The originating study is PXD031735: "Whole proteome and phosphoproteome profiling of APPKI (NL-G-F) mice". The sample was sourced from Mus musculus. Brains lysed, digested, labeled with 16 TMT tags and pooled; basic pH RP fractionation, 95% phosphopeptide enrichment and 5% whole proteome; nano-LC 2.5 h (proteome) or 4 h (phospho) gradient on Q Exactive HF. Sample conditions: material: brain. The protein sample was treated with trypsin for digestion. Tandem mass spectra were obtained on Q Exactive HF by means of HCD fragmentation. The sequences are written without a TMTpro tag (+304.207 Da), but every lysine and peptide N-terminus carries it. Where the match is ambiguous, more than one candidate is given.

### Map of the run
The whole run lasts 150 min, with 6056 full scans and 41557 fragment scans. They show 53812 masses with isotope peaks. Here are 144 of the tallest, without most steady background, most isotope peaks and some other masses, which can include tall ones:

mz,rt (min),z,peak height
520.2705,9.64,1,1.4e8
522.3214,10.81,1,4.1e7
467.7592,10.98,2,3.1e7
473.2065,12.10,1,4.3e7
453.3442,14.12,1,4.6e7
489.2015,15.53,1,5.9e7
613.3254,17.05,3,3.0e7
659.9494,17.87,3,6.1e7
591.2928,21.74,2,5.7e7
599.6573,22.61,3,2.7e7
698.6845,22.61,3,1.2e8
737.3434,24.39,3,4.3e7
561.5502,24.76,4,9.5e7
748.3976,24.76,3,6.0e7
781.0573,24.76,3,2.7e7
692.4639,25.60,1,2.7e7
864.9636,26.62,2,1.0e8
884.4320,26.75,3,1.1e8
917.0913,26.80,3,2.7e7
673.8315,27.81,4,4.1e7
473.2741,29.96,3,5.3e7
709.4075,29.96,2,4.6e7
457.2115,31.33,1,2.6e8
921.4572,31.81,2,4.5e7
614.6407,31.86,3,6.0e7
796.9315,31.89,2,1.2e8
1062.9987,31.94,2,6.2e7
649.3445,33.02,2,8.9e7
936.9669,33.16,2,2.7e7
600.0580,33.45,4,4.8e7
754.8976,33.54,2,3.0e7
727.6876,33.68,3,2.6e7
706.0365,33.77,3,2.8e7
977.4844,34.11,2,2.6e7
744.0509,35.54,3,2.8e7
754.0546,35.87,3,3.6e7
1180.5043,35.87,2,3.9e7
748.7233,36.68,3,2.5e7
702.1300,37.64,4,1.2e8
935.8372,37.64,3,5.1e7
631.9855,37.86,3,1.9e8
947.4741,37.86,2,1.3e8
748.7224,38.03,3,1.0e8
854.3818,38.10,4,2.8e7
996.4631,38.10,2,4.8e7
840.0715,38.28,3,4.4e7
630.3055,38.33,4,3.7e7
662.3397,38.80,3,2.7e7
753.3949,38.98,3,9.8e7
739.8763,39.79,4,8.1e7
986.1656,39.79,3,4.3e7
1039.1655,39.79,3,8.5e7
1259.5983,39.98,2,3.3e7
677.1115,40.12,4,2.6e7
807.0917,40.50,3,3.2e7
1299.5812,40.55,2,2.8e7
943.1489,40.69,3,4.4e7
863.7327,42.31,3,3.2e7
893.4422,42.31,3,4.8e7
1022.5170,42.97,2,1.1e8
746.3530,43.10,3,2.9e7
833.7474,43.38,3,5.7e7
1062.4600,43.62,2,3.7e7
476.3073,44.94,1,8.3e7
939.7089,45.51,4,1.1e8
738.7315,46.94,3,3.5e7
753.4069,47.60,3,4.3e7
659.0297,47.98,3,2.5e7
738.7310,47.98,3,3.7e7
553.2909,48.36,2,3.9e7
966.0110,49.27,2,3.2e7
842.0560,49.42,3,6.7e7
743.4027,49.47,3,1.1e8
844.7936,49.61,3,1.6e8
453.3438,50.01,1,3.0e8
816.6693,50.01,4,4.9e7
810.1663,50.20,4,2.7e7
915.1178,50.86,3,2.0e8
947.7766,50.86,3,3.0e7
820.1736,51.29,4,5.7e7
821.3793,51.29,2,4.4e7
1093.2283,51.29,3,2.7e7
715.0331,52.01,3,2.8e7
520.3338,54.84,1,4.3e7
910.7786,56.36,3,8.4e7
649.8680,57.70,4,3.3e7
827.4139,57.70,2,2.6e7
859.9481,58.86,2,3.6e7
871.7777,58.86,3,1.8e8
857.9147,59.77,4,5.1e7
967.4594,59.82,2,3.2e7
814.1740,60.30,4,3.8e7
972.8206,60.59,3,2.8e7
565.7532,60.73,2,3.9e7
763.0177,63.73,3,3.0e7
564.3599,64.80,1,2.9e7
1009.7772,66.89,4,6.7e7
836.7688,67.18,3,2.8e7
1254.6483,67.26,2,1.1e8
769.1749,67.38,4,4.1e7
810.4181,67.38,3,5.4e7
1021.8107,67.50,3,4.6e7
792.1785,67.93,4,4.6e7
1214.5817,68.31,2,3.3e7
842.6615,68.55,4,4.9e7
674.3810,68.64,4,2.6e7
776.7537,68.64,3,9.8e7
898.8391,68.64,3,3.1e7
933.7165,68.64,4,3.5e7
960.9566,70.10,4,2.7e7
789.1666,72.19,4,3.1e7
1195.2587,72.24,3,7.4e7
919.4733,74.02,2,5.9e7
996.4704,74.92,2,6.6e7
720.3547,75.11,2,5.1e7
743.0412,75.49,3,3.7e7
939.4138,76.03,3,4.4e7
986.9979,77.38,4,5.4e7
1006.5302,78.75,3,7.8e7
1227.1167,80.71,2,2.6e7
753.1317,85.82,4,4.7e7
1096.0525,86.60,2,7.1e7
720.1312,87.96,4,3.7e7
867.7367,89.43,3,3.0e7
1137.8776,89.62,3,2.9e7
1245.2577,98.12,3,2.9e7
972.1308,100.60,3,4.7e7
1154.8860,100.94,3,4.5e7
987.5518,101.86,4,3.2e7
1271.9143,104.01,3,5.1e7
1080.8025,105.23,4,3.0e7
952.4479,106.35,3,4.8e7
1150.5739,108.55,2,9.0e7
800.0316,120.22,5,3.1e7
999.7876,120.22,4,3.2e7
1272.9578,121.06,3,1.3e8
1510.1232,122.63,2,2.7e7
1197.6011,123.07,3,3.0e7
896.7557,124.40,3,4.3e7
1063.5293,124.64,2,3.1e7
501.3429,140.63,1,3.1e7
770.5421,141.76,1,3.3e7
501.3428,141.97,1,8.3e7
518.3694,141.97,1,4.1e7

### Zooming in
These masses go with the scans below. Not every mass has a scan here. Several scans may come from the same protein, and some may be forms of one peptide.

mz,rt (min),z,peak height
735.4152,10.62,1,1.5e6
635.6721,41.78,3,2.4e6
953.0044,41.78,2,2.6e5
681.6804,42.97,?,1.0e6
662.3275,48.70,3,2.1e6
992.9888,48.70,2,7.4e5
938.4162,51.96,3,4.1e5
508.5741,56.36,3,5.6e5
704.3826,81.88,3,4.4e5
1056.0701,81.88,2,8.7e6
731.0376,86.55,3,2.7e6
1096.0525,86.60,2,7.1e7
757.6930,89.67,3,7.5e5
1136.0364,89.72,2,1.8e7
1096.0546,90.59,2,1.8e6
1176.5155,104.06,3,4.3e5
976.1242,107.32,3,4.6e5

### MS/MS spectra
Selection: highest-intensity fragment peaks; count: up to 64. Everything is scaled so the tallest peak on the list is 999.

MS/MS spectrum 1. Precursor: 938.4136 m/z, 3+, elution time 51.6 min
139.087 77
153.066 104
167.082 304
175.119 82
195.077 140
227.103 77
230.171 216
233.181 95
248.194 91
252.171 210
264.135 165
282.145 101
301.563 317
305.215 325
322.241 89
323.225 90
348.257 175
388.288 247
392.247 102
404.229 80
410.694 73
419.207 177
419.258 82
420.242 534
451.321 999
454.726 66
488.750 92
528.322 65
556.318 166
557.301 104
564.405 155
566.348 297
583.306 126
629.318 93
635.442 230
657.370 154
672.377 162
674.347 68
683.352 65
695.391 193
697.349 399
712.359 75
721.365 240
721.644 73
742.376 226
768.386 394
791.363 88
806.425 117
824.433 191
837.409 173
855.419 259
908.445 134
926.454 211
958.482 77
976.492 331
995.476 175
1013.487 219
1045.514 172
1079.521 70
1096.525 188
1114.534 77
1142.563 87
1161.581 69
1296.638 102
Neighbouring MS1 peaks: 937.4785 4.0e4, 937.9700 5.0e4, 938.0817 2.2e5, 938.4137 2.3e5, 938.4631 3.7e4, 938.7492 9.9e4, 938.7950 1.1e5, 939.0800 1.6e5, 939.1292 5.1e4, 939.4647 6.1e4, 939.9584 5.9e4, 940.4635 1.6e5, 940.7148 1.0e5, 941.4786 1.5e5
Fragment ions: 305.215 cleaved tag, 392.247 a1, 420.242 b1, 451.321 y1, 566.348 y2, 583.306 b2, 695.391 y3, 697.349 b3, 768.386 b4, 806.425 y4-18, 824.433 y4, 837.409 b5-18, 855.419 b5, 908.445 b6-18, 926.454 b6, 995.476 b7-18, 1013.487 b7, 1096.525 b8-18, 1114.534 b8, 1296.638 b10-98
Best hit: DYNASASTIS[Phospho]PPS[Phospho]SM[Oxidation]EEDK (0.50) / DYNASASTIS[Phospho]PPSS[Phospho]M[Oxidation]EEDK (0.40) / DYNASASTISPPS[Phospho]S[Phospho]M[Oxidation]EEDK (0.05)
From: Microtubule-associated protein 1B (Map1b, P14873)

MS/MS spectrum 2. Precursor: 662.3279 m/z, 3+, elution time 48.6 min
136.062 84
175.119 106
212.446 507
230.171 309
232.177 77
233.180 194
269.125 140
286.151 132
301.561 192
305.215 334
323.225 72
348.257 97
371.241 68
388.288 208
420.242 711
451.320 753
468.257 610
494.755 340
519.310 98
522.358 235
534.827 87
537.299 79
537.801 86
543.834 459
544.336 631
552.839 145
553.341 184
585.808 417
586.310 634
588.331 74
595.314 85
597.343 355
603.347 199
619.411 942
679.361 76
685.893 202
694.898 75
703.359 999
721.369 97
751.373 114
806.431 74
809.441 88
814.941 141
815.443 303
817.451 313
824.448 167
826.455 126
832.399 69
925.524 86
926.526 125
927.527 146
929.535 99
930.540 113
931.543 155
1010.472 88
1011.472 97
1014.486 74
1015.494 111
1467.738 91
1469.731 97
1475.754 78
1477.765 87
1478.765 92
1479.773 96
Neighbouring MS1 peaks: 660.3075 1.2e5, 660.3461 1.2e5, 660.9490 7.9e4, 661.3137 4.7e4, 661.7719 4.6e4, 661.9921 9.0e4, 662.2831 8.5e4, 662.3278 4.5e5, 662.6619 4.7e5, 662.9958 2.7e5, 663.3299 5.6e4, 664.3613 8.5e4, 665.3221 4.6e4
Fragment ions: 305.215 cleaved tag, 420.242 b1, 451.320 y1, 494.755 b6-98^2, 519.310 b2, 522.358 y2, 543.834 y7-98^2, 588.331 b3-98, 619.411 y3, 703.359 b4-98, 832.399 b5-98
Best hit: DVS[Phospho]DERLS[Phospho]PAK (0.99)
From: Microtubule-associated protein 1B (Map1b, P14873)

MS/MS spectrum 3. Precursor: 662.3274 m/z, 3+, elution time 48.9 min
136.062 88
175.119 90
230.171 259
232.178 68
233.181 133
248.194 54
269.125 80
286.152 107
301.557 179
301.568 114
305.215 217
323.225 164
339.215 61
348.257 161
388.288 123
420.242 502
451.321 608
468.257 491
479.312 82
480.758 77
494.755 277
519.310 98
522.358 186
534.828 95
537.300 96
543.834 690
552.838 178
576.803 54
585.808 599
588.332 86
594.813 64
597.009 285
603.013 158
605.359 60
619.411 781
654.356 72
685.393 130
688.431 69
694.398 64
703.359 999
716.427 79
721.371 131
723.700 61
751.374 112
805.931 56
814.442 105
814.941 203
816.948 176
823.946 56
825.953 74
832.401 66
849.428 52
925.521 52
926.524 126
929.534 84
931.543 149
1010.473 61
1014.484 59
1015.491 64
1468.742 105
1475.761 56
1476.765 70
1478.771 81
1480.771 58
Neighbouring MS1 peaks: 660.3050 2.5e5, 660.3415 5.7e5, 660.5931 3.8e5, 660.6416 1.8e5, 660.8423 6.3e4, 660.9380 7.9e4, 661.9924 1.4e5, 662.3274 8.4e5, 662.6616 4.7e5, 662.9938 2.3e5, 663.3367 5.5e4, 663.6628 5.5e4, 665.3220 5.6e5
Same precursor as scan 2 and at about the same time. Recurring here: scan 2's b1, b2, y1, y2 and y3.
Fragment ions: 286.152 internal ER, 305.215 cleaved tag, 420.242 b1, 451.321 y1, 479.312 y6-98^2, 494.755 b6-98^2, 519.310 b2, 522.358 y2, 543.834 y7-98^2, 588.332 b3-98, 619.411 y3, 688.431 y4-98, 703.359 b4-98, 832.401 b5-98
Best hit: DVS[Phospho]DERLS[Phospho]PAK (0.99)
From: Microtubule-associated protein 1B (Map1b, P14873)

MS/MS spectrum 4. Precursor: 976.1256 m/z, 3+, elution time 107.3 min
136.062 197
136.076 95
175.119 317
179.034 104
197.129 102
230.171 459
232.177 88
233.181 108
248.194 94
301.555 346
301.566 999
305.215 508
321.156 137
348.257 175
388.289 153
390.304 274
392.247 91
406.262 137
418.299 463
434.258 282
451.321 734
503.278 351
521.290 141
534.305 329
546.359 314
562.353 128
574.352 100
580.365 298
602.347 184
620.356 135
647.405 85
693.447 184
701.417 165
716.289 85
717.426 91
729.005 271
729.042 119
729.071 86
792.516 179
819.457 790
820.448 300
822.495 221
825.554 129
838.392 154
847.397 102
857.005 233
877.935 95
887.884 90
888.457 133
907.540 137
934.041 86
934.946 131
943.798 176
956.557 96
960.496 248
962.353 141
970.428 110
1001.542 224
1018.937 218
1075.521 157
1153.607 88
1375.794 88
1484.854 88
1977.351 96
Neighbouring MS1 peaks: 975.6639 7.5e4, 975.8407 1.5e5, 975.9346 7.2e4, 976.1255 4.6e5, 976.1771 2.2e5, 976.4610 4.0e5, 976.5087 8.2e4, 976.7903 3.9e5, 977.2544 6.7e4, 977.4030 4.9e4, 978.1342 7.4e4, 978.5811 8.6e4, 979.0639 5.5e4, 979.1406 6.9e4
Fragment ions: 305.215 cleaved tag, 406.262 a1, 434.258 b1, 451.321 y1, 503.278 b2-18, 521.290 b2, 562.353 y2-18, 580.365 y2, 602.347 b3-18, 620.356 b3, 693.447 y3, 701.417 b4-18, 792.516 y4, 838.392 b13-98^2, 907.540 y5, 934.946 y13^2, 960.496 b7-98, 1018.937 b16-98^2, 1075.521 b8-98, 1153.607 y7
Best hit: ESVVS[Phospho]GDDRAEEDMDDVLEK (0.90) / ES[Phospho]VVSGDDRAEEDMDDVLEK (0.05)
From: Microtubule-associated protein 1B (Map1b, P14873)

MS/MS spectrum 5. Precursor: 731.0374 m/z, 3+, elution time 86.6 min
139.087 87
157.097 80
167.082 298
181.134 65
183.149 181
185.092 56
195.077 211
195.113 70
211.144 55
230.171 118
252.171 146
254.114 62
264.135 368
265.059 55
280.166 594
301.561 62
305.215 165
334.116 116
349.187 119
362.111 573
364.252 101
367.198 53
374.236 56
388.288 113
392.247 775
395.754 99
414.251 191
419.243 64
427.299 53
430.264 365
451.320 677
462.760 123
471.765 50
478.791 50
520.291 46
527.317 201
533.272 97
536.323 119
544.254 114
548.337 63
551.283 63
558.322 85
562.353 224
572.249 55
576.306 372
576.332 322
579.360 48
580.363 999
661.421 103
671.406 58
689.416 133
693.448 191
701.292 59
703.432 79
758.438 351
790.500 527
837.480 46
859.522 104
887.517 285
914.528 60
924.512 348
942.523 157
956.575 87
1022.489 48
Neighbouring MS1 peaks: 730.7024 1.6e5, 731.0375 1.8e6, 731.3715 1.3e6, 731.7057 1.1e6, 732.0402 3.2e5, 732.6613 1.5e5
Fragment ions: 157.097 internal PS-28, 167.082 internal PS-18, 183.149 internal PI-28, 185.092 internal PS, 195.113 internal PP, 211.144 internal PI, 265.059 internal S[Phospho]P, 305.215 cleaved tag, 362.111 internal PPS[Phospho], 364.252 a1, 392.247 b1, 395.754 y4^2, 430.264 y5-98^2, 451.320 y1, 478.791 y6-98^2, 527.317 y7-98^2, 548.337 a3, 558.322 b3-18, 562.353 y2-18, 572.249 internal PPS[Phospho]PI, 576.306 y7^2, 576.332 b3, 580.363 y2, 661.421 a4, 671.406 b4-18, 689.416 b4, 693.448 y3, 701.292 internal PPS[Phospho]PIE, 758.438 b5-98, 790.500 y4, 859.522 y5-98, 942.523 b7-98, 956.575 y6-98, 1022.489 b7-18
Best hit: SPSLS[Phospho]PSPPS[Phospho]PIEK (0.98)
From: Microtubule-associated protein 1B (Map1b, P14873)

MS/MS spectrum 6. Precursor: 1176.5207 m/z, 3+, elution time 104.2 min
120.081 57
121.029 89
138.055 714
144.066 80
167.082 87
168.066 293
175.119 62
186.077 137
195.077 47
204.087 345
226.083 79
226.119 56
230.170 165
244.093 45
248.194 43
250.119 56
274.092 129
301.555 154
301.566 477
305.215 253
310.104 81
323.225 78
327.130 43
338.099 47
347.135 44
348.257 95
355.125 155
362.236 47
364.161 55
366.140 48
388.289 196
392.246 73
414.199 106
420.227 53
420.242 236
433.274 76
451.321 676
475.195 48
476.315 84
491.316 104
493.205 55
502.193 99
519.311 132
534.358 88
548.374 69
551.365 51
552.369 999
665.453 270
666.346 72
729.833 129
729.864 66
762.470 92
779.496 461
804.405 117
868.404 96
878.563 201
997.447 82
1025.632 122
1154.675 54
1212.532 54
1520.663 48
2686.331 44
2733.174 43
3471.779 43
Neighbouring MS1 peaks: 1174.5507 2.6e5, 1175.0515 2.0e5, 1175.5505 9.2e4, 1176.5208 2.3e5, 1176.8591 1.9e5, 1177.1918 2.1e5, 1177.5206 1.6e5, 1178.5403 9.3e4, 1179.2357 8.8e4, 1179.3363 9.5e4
Fragment ions: 120.081 imm(F), 226.083 internal NE-18, 244.093 internal NE, 305.215 cleaved tag, 392.246 a1, 420.242 b1, 451.321 y1, 491.316 a2, 519.311 b2, 534.358 y2-18, 552.369 y2, 665.453 y3, 666.346 b3, 762.470 y4-17, 779.496 y4, 804.405 b5-64, 868.404 b5, 878.563 y5, 997.447 b6, 1025.632 y6, 1154.675 y7, 1212.532 b8, 1520.663 b11-64
Best hit: DVM[Oxidation]SDETNNEET[Phospho]ES[Phospho]PSQEFVNITK (0.35) / DVM[Oxidation]SDETNNEETES[Phospho]PS[Phospho]QEFVNITK (0.35) / DVM[Oxidation]SDET[Phospho]NNEETES[Phospho]PSQEFVNITK (0.10) / DVM[Oxidation]SDETNNEET[Phospho]ESPS[Phospho]QEFVNITK (0.05)
From: Microtubule-associated protein 1B (Map1b, P14873)

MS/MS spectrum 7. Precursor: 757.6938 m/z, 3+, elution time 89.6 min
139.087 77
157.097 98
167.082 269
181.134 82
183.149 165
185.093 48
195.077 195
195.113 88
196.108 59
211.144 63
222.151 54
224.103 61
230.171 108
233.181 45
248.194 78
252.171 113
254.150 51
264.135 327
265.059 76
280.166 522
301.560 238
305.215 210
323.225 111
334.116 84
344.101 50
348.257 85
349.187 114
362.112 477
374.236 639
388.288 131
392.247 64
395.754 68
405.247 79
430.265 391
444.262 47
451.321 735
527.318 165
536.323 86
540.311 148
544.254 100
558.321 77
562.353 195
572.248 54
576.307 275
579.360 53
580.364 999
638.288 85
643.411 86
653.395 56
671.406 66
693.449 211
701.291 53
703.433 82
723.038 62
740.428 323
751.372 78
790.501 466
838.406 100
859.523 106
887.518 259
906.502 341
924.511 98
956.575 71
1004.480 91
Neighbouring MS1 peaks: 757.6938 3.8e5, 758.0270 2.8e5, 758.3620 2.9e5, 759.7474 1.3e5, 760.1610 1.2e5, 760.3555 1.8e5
Compared with scan 5, this peptide measures about 79.97 Da heavier. Shared peaks include that scan's y1, y2, y3, y4, y4^2 and y7^2.
Fragment ions: 305.215 cleaved tag, 344.101 internal PPS[Phospho]-18, 362.112 internal PPS[Phospho], 395.754 y4^2, 430.265 y5-98^2, 451.321 y1, 527.318 y7-98^2, 558.321 b3-98, 562.353 y2-18, 572.248 internal PPS[Phospho]PI, 576.307 y7^2, 580.364 y2, 638.288 b3-18, 671.406 b4-98, 693.449 y3, 701.291 internal PPS[Phospho]PIE, 751.372 b4-18, 790.501 y4, 838.406 b5-98, 859.523 y5-98, 956.575 y6-98
Best hit: S[Phospho]PSLS[Phospho]PSPPS[Phospho]PIEK (0.80) / SPS[Phospho]LS[Phospho]PSPPS[Phospho]PIEK (0.10) / S[Phospho]PSLSPS[Phospho]PPS[Phospho]PIEK (0.05)
From: Microtubule-associated protein 1B (Map1b, P14873)

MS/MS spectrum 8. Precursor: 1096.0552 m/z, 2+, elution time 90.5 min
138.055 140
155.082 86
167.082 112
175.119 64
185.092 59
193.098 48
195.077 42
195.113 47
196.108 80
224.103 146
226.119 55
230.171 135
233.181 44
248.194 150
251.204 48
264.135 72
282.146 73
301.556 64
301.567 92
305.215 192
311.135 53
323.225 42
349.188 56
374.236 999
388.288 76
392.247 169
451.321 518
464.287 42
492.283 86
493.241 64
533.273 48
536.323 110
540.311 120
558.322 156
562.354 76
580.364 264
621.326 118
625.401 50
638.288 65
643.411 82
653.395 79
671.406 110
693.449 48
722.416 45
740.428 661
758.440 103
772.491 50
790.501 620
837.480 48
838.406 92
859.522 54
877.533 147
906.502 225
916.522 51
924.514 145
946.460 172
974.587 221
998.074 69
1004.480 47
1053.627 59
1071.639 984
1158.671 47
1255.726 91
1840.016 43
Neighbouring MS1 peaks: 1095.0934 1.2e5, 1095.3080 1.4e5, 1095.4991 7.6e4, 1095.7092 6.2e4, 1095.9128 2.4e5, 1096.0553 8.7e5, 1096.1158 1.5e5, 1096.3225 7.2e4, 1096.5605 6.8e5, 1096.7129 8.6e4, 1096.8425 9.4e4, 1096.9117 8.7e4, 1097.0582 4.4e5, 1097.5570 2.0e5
The same neutral mass as scan 5, in a different charge state, but 4 min later. A modification may sit on another residue here, which would move the fragments between the two sites. Shared peaks include scan 5's b1, y1, y2, y3 and y4.
Fragment ions: 167.082 internal PS-18, 185.092 internal PS, 195.113 internal PP, 264.135 internal PSP-18, 282.146 internal PSP, 305.215 cleaved tag, 392.247 b1, 451.321 y1, 492.283 internal PPSPI, 536.323 y7^2, 558.322 b3-98, 562.354 y2-18, 580.364 y2, 621.326 internal PPSPIE, 638.288 b3-18, 671.406 b4-98, 693.449 y3, 772.491 y4-18, 790.501 y4, 838.406 b5-98, 859.522 y5-18, 877.533 y5, 974.587 y6, 1053.627 y7-18, 1071.639 y7, 1158.671 y8, 1255.726 y9
Best hit: SPS[Phospho]LS[Phospho]PSPPSPIEK (0.50) / S[Phospho]PSLS[Phospho]PSPPSPIEK (0.45)
From: Microtubule-associated protein 1B (Map1b, P14873)

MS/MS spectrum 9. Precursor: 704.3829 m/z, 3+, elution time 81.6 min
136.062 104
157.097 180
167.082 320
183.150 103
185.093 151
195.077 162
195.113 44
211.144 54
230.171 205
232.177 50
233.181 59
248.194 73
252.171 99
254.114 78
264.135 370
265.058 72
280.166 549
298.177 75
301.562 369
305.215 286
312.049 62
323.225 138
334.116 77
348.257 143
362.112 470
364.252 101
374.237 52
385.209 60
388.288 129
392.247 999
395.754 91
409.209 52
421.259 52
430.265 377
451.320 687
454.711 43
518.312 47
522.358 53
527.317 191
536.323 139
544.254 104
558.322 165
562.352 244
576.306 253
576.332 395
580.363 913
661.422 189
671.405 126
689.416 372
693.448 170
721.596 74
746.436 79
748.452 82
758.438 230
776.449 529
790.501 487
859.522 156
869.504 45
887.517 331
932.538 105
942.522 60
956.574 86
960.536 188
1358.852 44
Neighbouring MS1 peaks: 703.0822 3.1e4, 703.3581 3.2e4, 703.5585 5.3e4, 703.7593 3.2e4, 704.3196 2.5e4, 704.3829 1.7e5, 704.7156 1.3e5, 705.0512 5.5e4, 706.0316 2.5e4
Against scan 5, this peptide measures about 79.96 Da lighter. Recurring here: that scan's b3, b4, y1, y2, y3, y4, y4^2 and y7^2.
Fragment ions: 157.097 internal PS-28, 167.082 internal PS-18, 183.150 internal PI-28, 185.093 internal PS, 195.113 internal PP, 211.144 internal PI, 265.058 internal PS[Phospho], 280.166 internal PSL-18, 298.177 internal PSL, 305.215 cleaved tag, 362.112 internal PPS[Phospho], 364.252 a1, 385.209 internal PSLS, 392.247 b1, 395.754 y4^2, 430.265 y5-98^2, 451.320 y1, 527.317 y7-98^2, 558.322 b3-18, 562.352 y2-18, 576.306 y7^2, 576.332 b3, 580.363 y2, 661.422 a4, 671.405 b4-18, 689.416 b4, 693.448 y3, 748.452 a5, 758.438 b5-18, 776.449 b5, 790.501 y4, 859.522 y5-98, 932.538 a7, 942.522 b7-18, 956.574 y6-98, 960.536 b7
Best hit: SPSLSPSPPS[Phospho]PIEK (0.99)
From: Microtubule-associated protein 1B (Map1b, P14873)

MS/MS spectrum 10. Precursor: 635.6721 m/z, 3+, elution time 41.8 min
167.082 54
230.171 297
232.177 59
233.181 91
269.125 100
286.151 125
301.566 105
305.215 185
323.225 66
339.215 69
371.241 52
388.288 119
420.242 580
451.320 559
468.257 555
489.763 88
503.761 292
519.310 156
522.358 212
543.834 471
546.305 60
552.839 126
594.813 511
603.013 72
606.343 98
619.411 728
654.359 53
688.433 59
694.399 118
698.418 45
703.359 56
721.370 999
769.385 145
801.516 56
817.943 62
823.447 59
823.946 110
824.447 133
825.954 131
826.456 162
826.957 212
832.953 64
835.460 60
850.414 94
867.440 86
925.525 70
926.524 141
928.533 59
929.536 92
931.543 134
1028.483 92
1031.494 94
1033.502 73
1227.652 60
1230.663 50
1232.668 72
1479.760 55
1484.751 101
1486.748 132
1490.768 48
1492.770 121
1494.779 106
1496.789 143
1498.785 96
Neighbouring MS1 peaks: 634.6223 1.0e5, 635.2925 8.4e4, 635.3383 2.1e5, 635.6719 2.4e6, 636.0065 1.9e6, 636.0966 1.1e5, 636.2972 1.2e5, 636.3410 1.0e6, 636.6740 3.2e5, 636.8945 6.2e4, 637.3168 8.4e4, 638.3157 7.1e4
Against scan 3, this peptide measures about 79.97 Da lighter. Recurring here: scan 3's b1, b2, y1, y2 and y3.
Fragment ions: 286.151 internal ER, 305.215 cleaved tag, 420.242 b1, 451.320 y1, 503.761 b6^2, 519.310 b2, 522.358 y2, 543.834 y7-98^2, 594.813 b8-98^2, 603.013 precursor-98^3, 606.343 b3, 619.411 y3, 688.433 y4-98, 694.399 y10-98^2, 703.359 b4-18, 721.370 b4, 769.385 y4-17, 801.516 y5-98, 850.414 b5
Best hit: DVSDERLS[Phospho]PAK (0.99)
From: Microtubule-associated protein 1B (Map1b, P14873)

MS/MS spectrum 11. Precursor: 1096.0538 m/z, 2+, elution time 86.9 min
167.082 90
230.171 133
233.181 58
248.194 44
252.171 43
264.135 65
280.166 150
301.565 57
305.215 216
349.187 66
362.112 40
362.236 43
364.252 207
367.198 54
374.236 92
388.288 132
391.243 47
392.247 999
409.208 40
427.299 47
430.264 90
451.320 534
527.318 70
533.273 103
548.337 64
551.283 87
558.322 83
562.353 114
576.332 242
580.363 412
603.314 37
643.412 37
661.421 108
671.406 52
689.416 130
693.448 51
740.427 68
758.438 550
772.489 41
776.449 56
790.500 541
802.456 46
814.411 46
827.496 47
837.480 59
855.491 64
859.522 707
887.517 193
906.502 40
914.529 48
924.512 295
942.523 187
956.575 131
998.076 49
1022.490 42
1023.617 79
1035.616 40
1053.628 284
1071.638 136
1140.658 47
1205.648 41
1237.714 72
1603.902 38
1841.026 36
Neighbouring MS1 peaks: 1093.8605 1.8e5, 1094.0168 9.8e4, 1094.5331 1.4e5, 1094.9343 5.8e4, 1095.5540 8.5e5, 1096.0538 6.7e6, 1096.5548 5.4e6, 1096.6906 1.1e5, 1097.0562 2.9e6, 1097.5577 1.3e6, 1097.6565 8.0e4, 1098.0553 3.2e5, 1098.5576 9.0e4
Same neutral mass as scan 5, at another charge and at about the same time. Recurring here: scan 5's b1, b3, b4, y1, y2, y3 and y4.
Fragment ions: 305.215 cleaved tag, 362.112 internal PPS[Phospho], 364.252 a1, 392.247 b1, 451.320 y1, 527.318 y7-98^2, 548.337 a3, 558.322 b3-18, 562.353 y2-18, 576.332 b3, 580.363 y2, 661.421 a4, 671.406 b4-18, 689.416 b4, 693.448 y3, 758.438 b5-98, 772.489 y4-18, 790.500 y4, 855.491 b6-98, 859.522 y5-98, 942.523 b7-98, 956.575 y6-98, 1022.490 b7-18, 1053.628 y7-98, 1140.658 y8-98, 1237.714 y9-98
Best hit: SPSLS[Phospho]PSPPS[Phospho]PIEK (0.98)
From: Microtubule-associated protein 1B (Map1b, P14873)

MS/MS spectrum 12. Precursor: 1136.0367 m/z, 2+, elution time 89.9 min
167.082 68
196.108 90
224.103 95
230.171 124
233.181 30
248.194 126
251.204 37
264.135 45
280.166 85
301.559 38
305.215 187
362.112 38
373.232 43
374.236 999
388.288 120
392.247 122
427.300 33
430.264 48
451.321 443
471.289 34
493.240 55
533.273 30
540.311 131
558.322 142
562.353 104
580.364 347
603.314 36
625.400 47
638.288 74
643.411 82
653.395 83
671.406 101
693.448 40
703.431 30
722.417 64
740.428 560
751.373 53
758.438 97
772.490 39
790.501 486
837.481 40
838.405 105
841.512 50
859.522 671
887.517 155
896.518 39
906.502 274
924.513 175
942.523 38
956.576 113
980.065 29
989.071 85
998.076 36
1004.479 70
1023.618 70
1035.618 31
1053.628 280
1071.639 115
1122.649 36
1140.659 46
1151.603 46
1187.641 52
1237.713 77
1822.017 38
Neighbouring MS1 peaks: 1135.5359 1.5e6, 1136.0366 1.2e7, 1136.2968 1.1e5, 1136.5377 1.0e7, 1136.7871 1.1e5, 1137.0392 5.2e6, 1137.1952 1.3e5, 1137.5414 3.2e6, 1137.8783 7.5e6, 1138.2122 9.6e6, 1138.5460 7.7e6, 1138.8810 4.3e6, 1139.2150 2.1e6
Against scan 11, the neutral mass is about 79.97 Da heavier. The peaks in common include that scan's y1, y2, y3 and y4.
Fragment ions: 305.215 cleaved tag, 362.112 internal PPS[Phospho], 451.321 y1, 471.289 b2-98, 558.322 b3-98, 562.353 y2-18, 580.364 y2, 638.288 b3-18, 671.406 b4-98, 693.448 y3, 751.373 b4-18, 772.490 y4-18, 790.501 y4, 838.405 b5-98, 859.522 y5-98, 956.576 y6-98, 1053.628 y7-98, 1140.659 y8-98, 1151.603 y7, 1237.713 y9-98
Best hit: S[Phospho]PSLS[Phospho]PSPPS[Phospho]PIEK (0.85) / SPS[Phospho]LS[Phospho]PSPPS[Phospho]PIEK (0.10)
From: Microtubule-associated protein 1B (Map1b, P14873)

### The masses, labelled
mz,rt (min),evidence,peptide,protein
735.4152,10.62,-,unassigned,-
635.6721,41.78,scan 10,DVSDERLS[Phospho]PAK,Map1b
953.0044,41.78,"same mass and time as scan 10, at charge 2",DVSDERLS[Phospho]PAK,Map1b
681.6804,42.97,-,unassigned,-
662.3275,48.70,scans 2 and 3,DVS[Phospho]DERLS[Phospho]PAK,Map1b
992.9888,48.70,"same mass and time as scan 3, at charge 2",DVS[Phospho]DERLS[Phospho]PAK,Map1b
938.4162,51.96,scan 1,DYNASASTIS[Phospho]PPS[Phospho]SM[Oxidation]EEDK (site uncertain),Map1b
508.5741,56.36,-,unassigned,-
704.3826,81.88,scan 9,SPSLSPSPPS[Phospho]PIEK,Map1b
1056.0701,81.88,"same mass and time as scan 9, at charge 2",SPSLSPSPPS[Phospho]PIEK,Map1b
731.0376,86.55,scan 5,SPSLS[Phospho]PSPPS[Phospho]PIEK,Map1b
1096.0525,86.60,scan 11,SPSLS[Phospho]PSPPS[Phospho]PIEK,Map1b
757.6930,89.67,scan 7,S[Phospho]PSLS[Phospho]PSPPS[Phospho]PIEK (site uncertain),Map1b
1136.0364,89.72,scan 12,S[Phospho]PSLS[Phospho]PSPPS[Phospho]PIEK (site uncertain),Map1b
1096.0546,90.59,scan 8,SPS[Phospho]LS[Phospho]PSPPSPIEK (site uncertain),Map1b
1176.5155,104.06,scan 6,DVM[Oxidation]SDETNNEET[Phospho]ES[Phospho]PSQEFVNITK (site uncertain),Map1b
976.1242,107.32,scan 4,ESVVS[Phospho]GDDRAEEDMDDVLEK (site uncertain),Map1b

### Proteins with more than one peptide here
- Scans 1, 2, 3, 4, 5, 6, 7, 8, 9, 10, 11 and 12: 5 peptides of Microtubule-associated protein 1B (Map1b, P14873). These scans cover residues 988-1007, 1138-1161, 1195-1213 and 1240-1264 of its 2464 residues.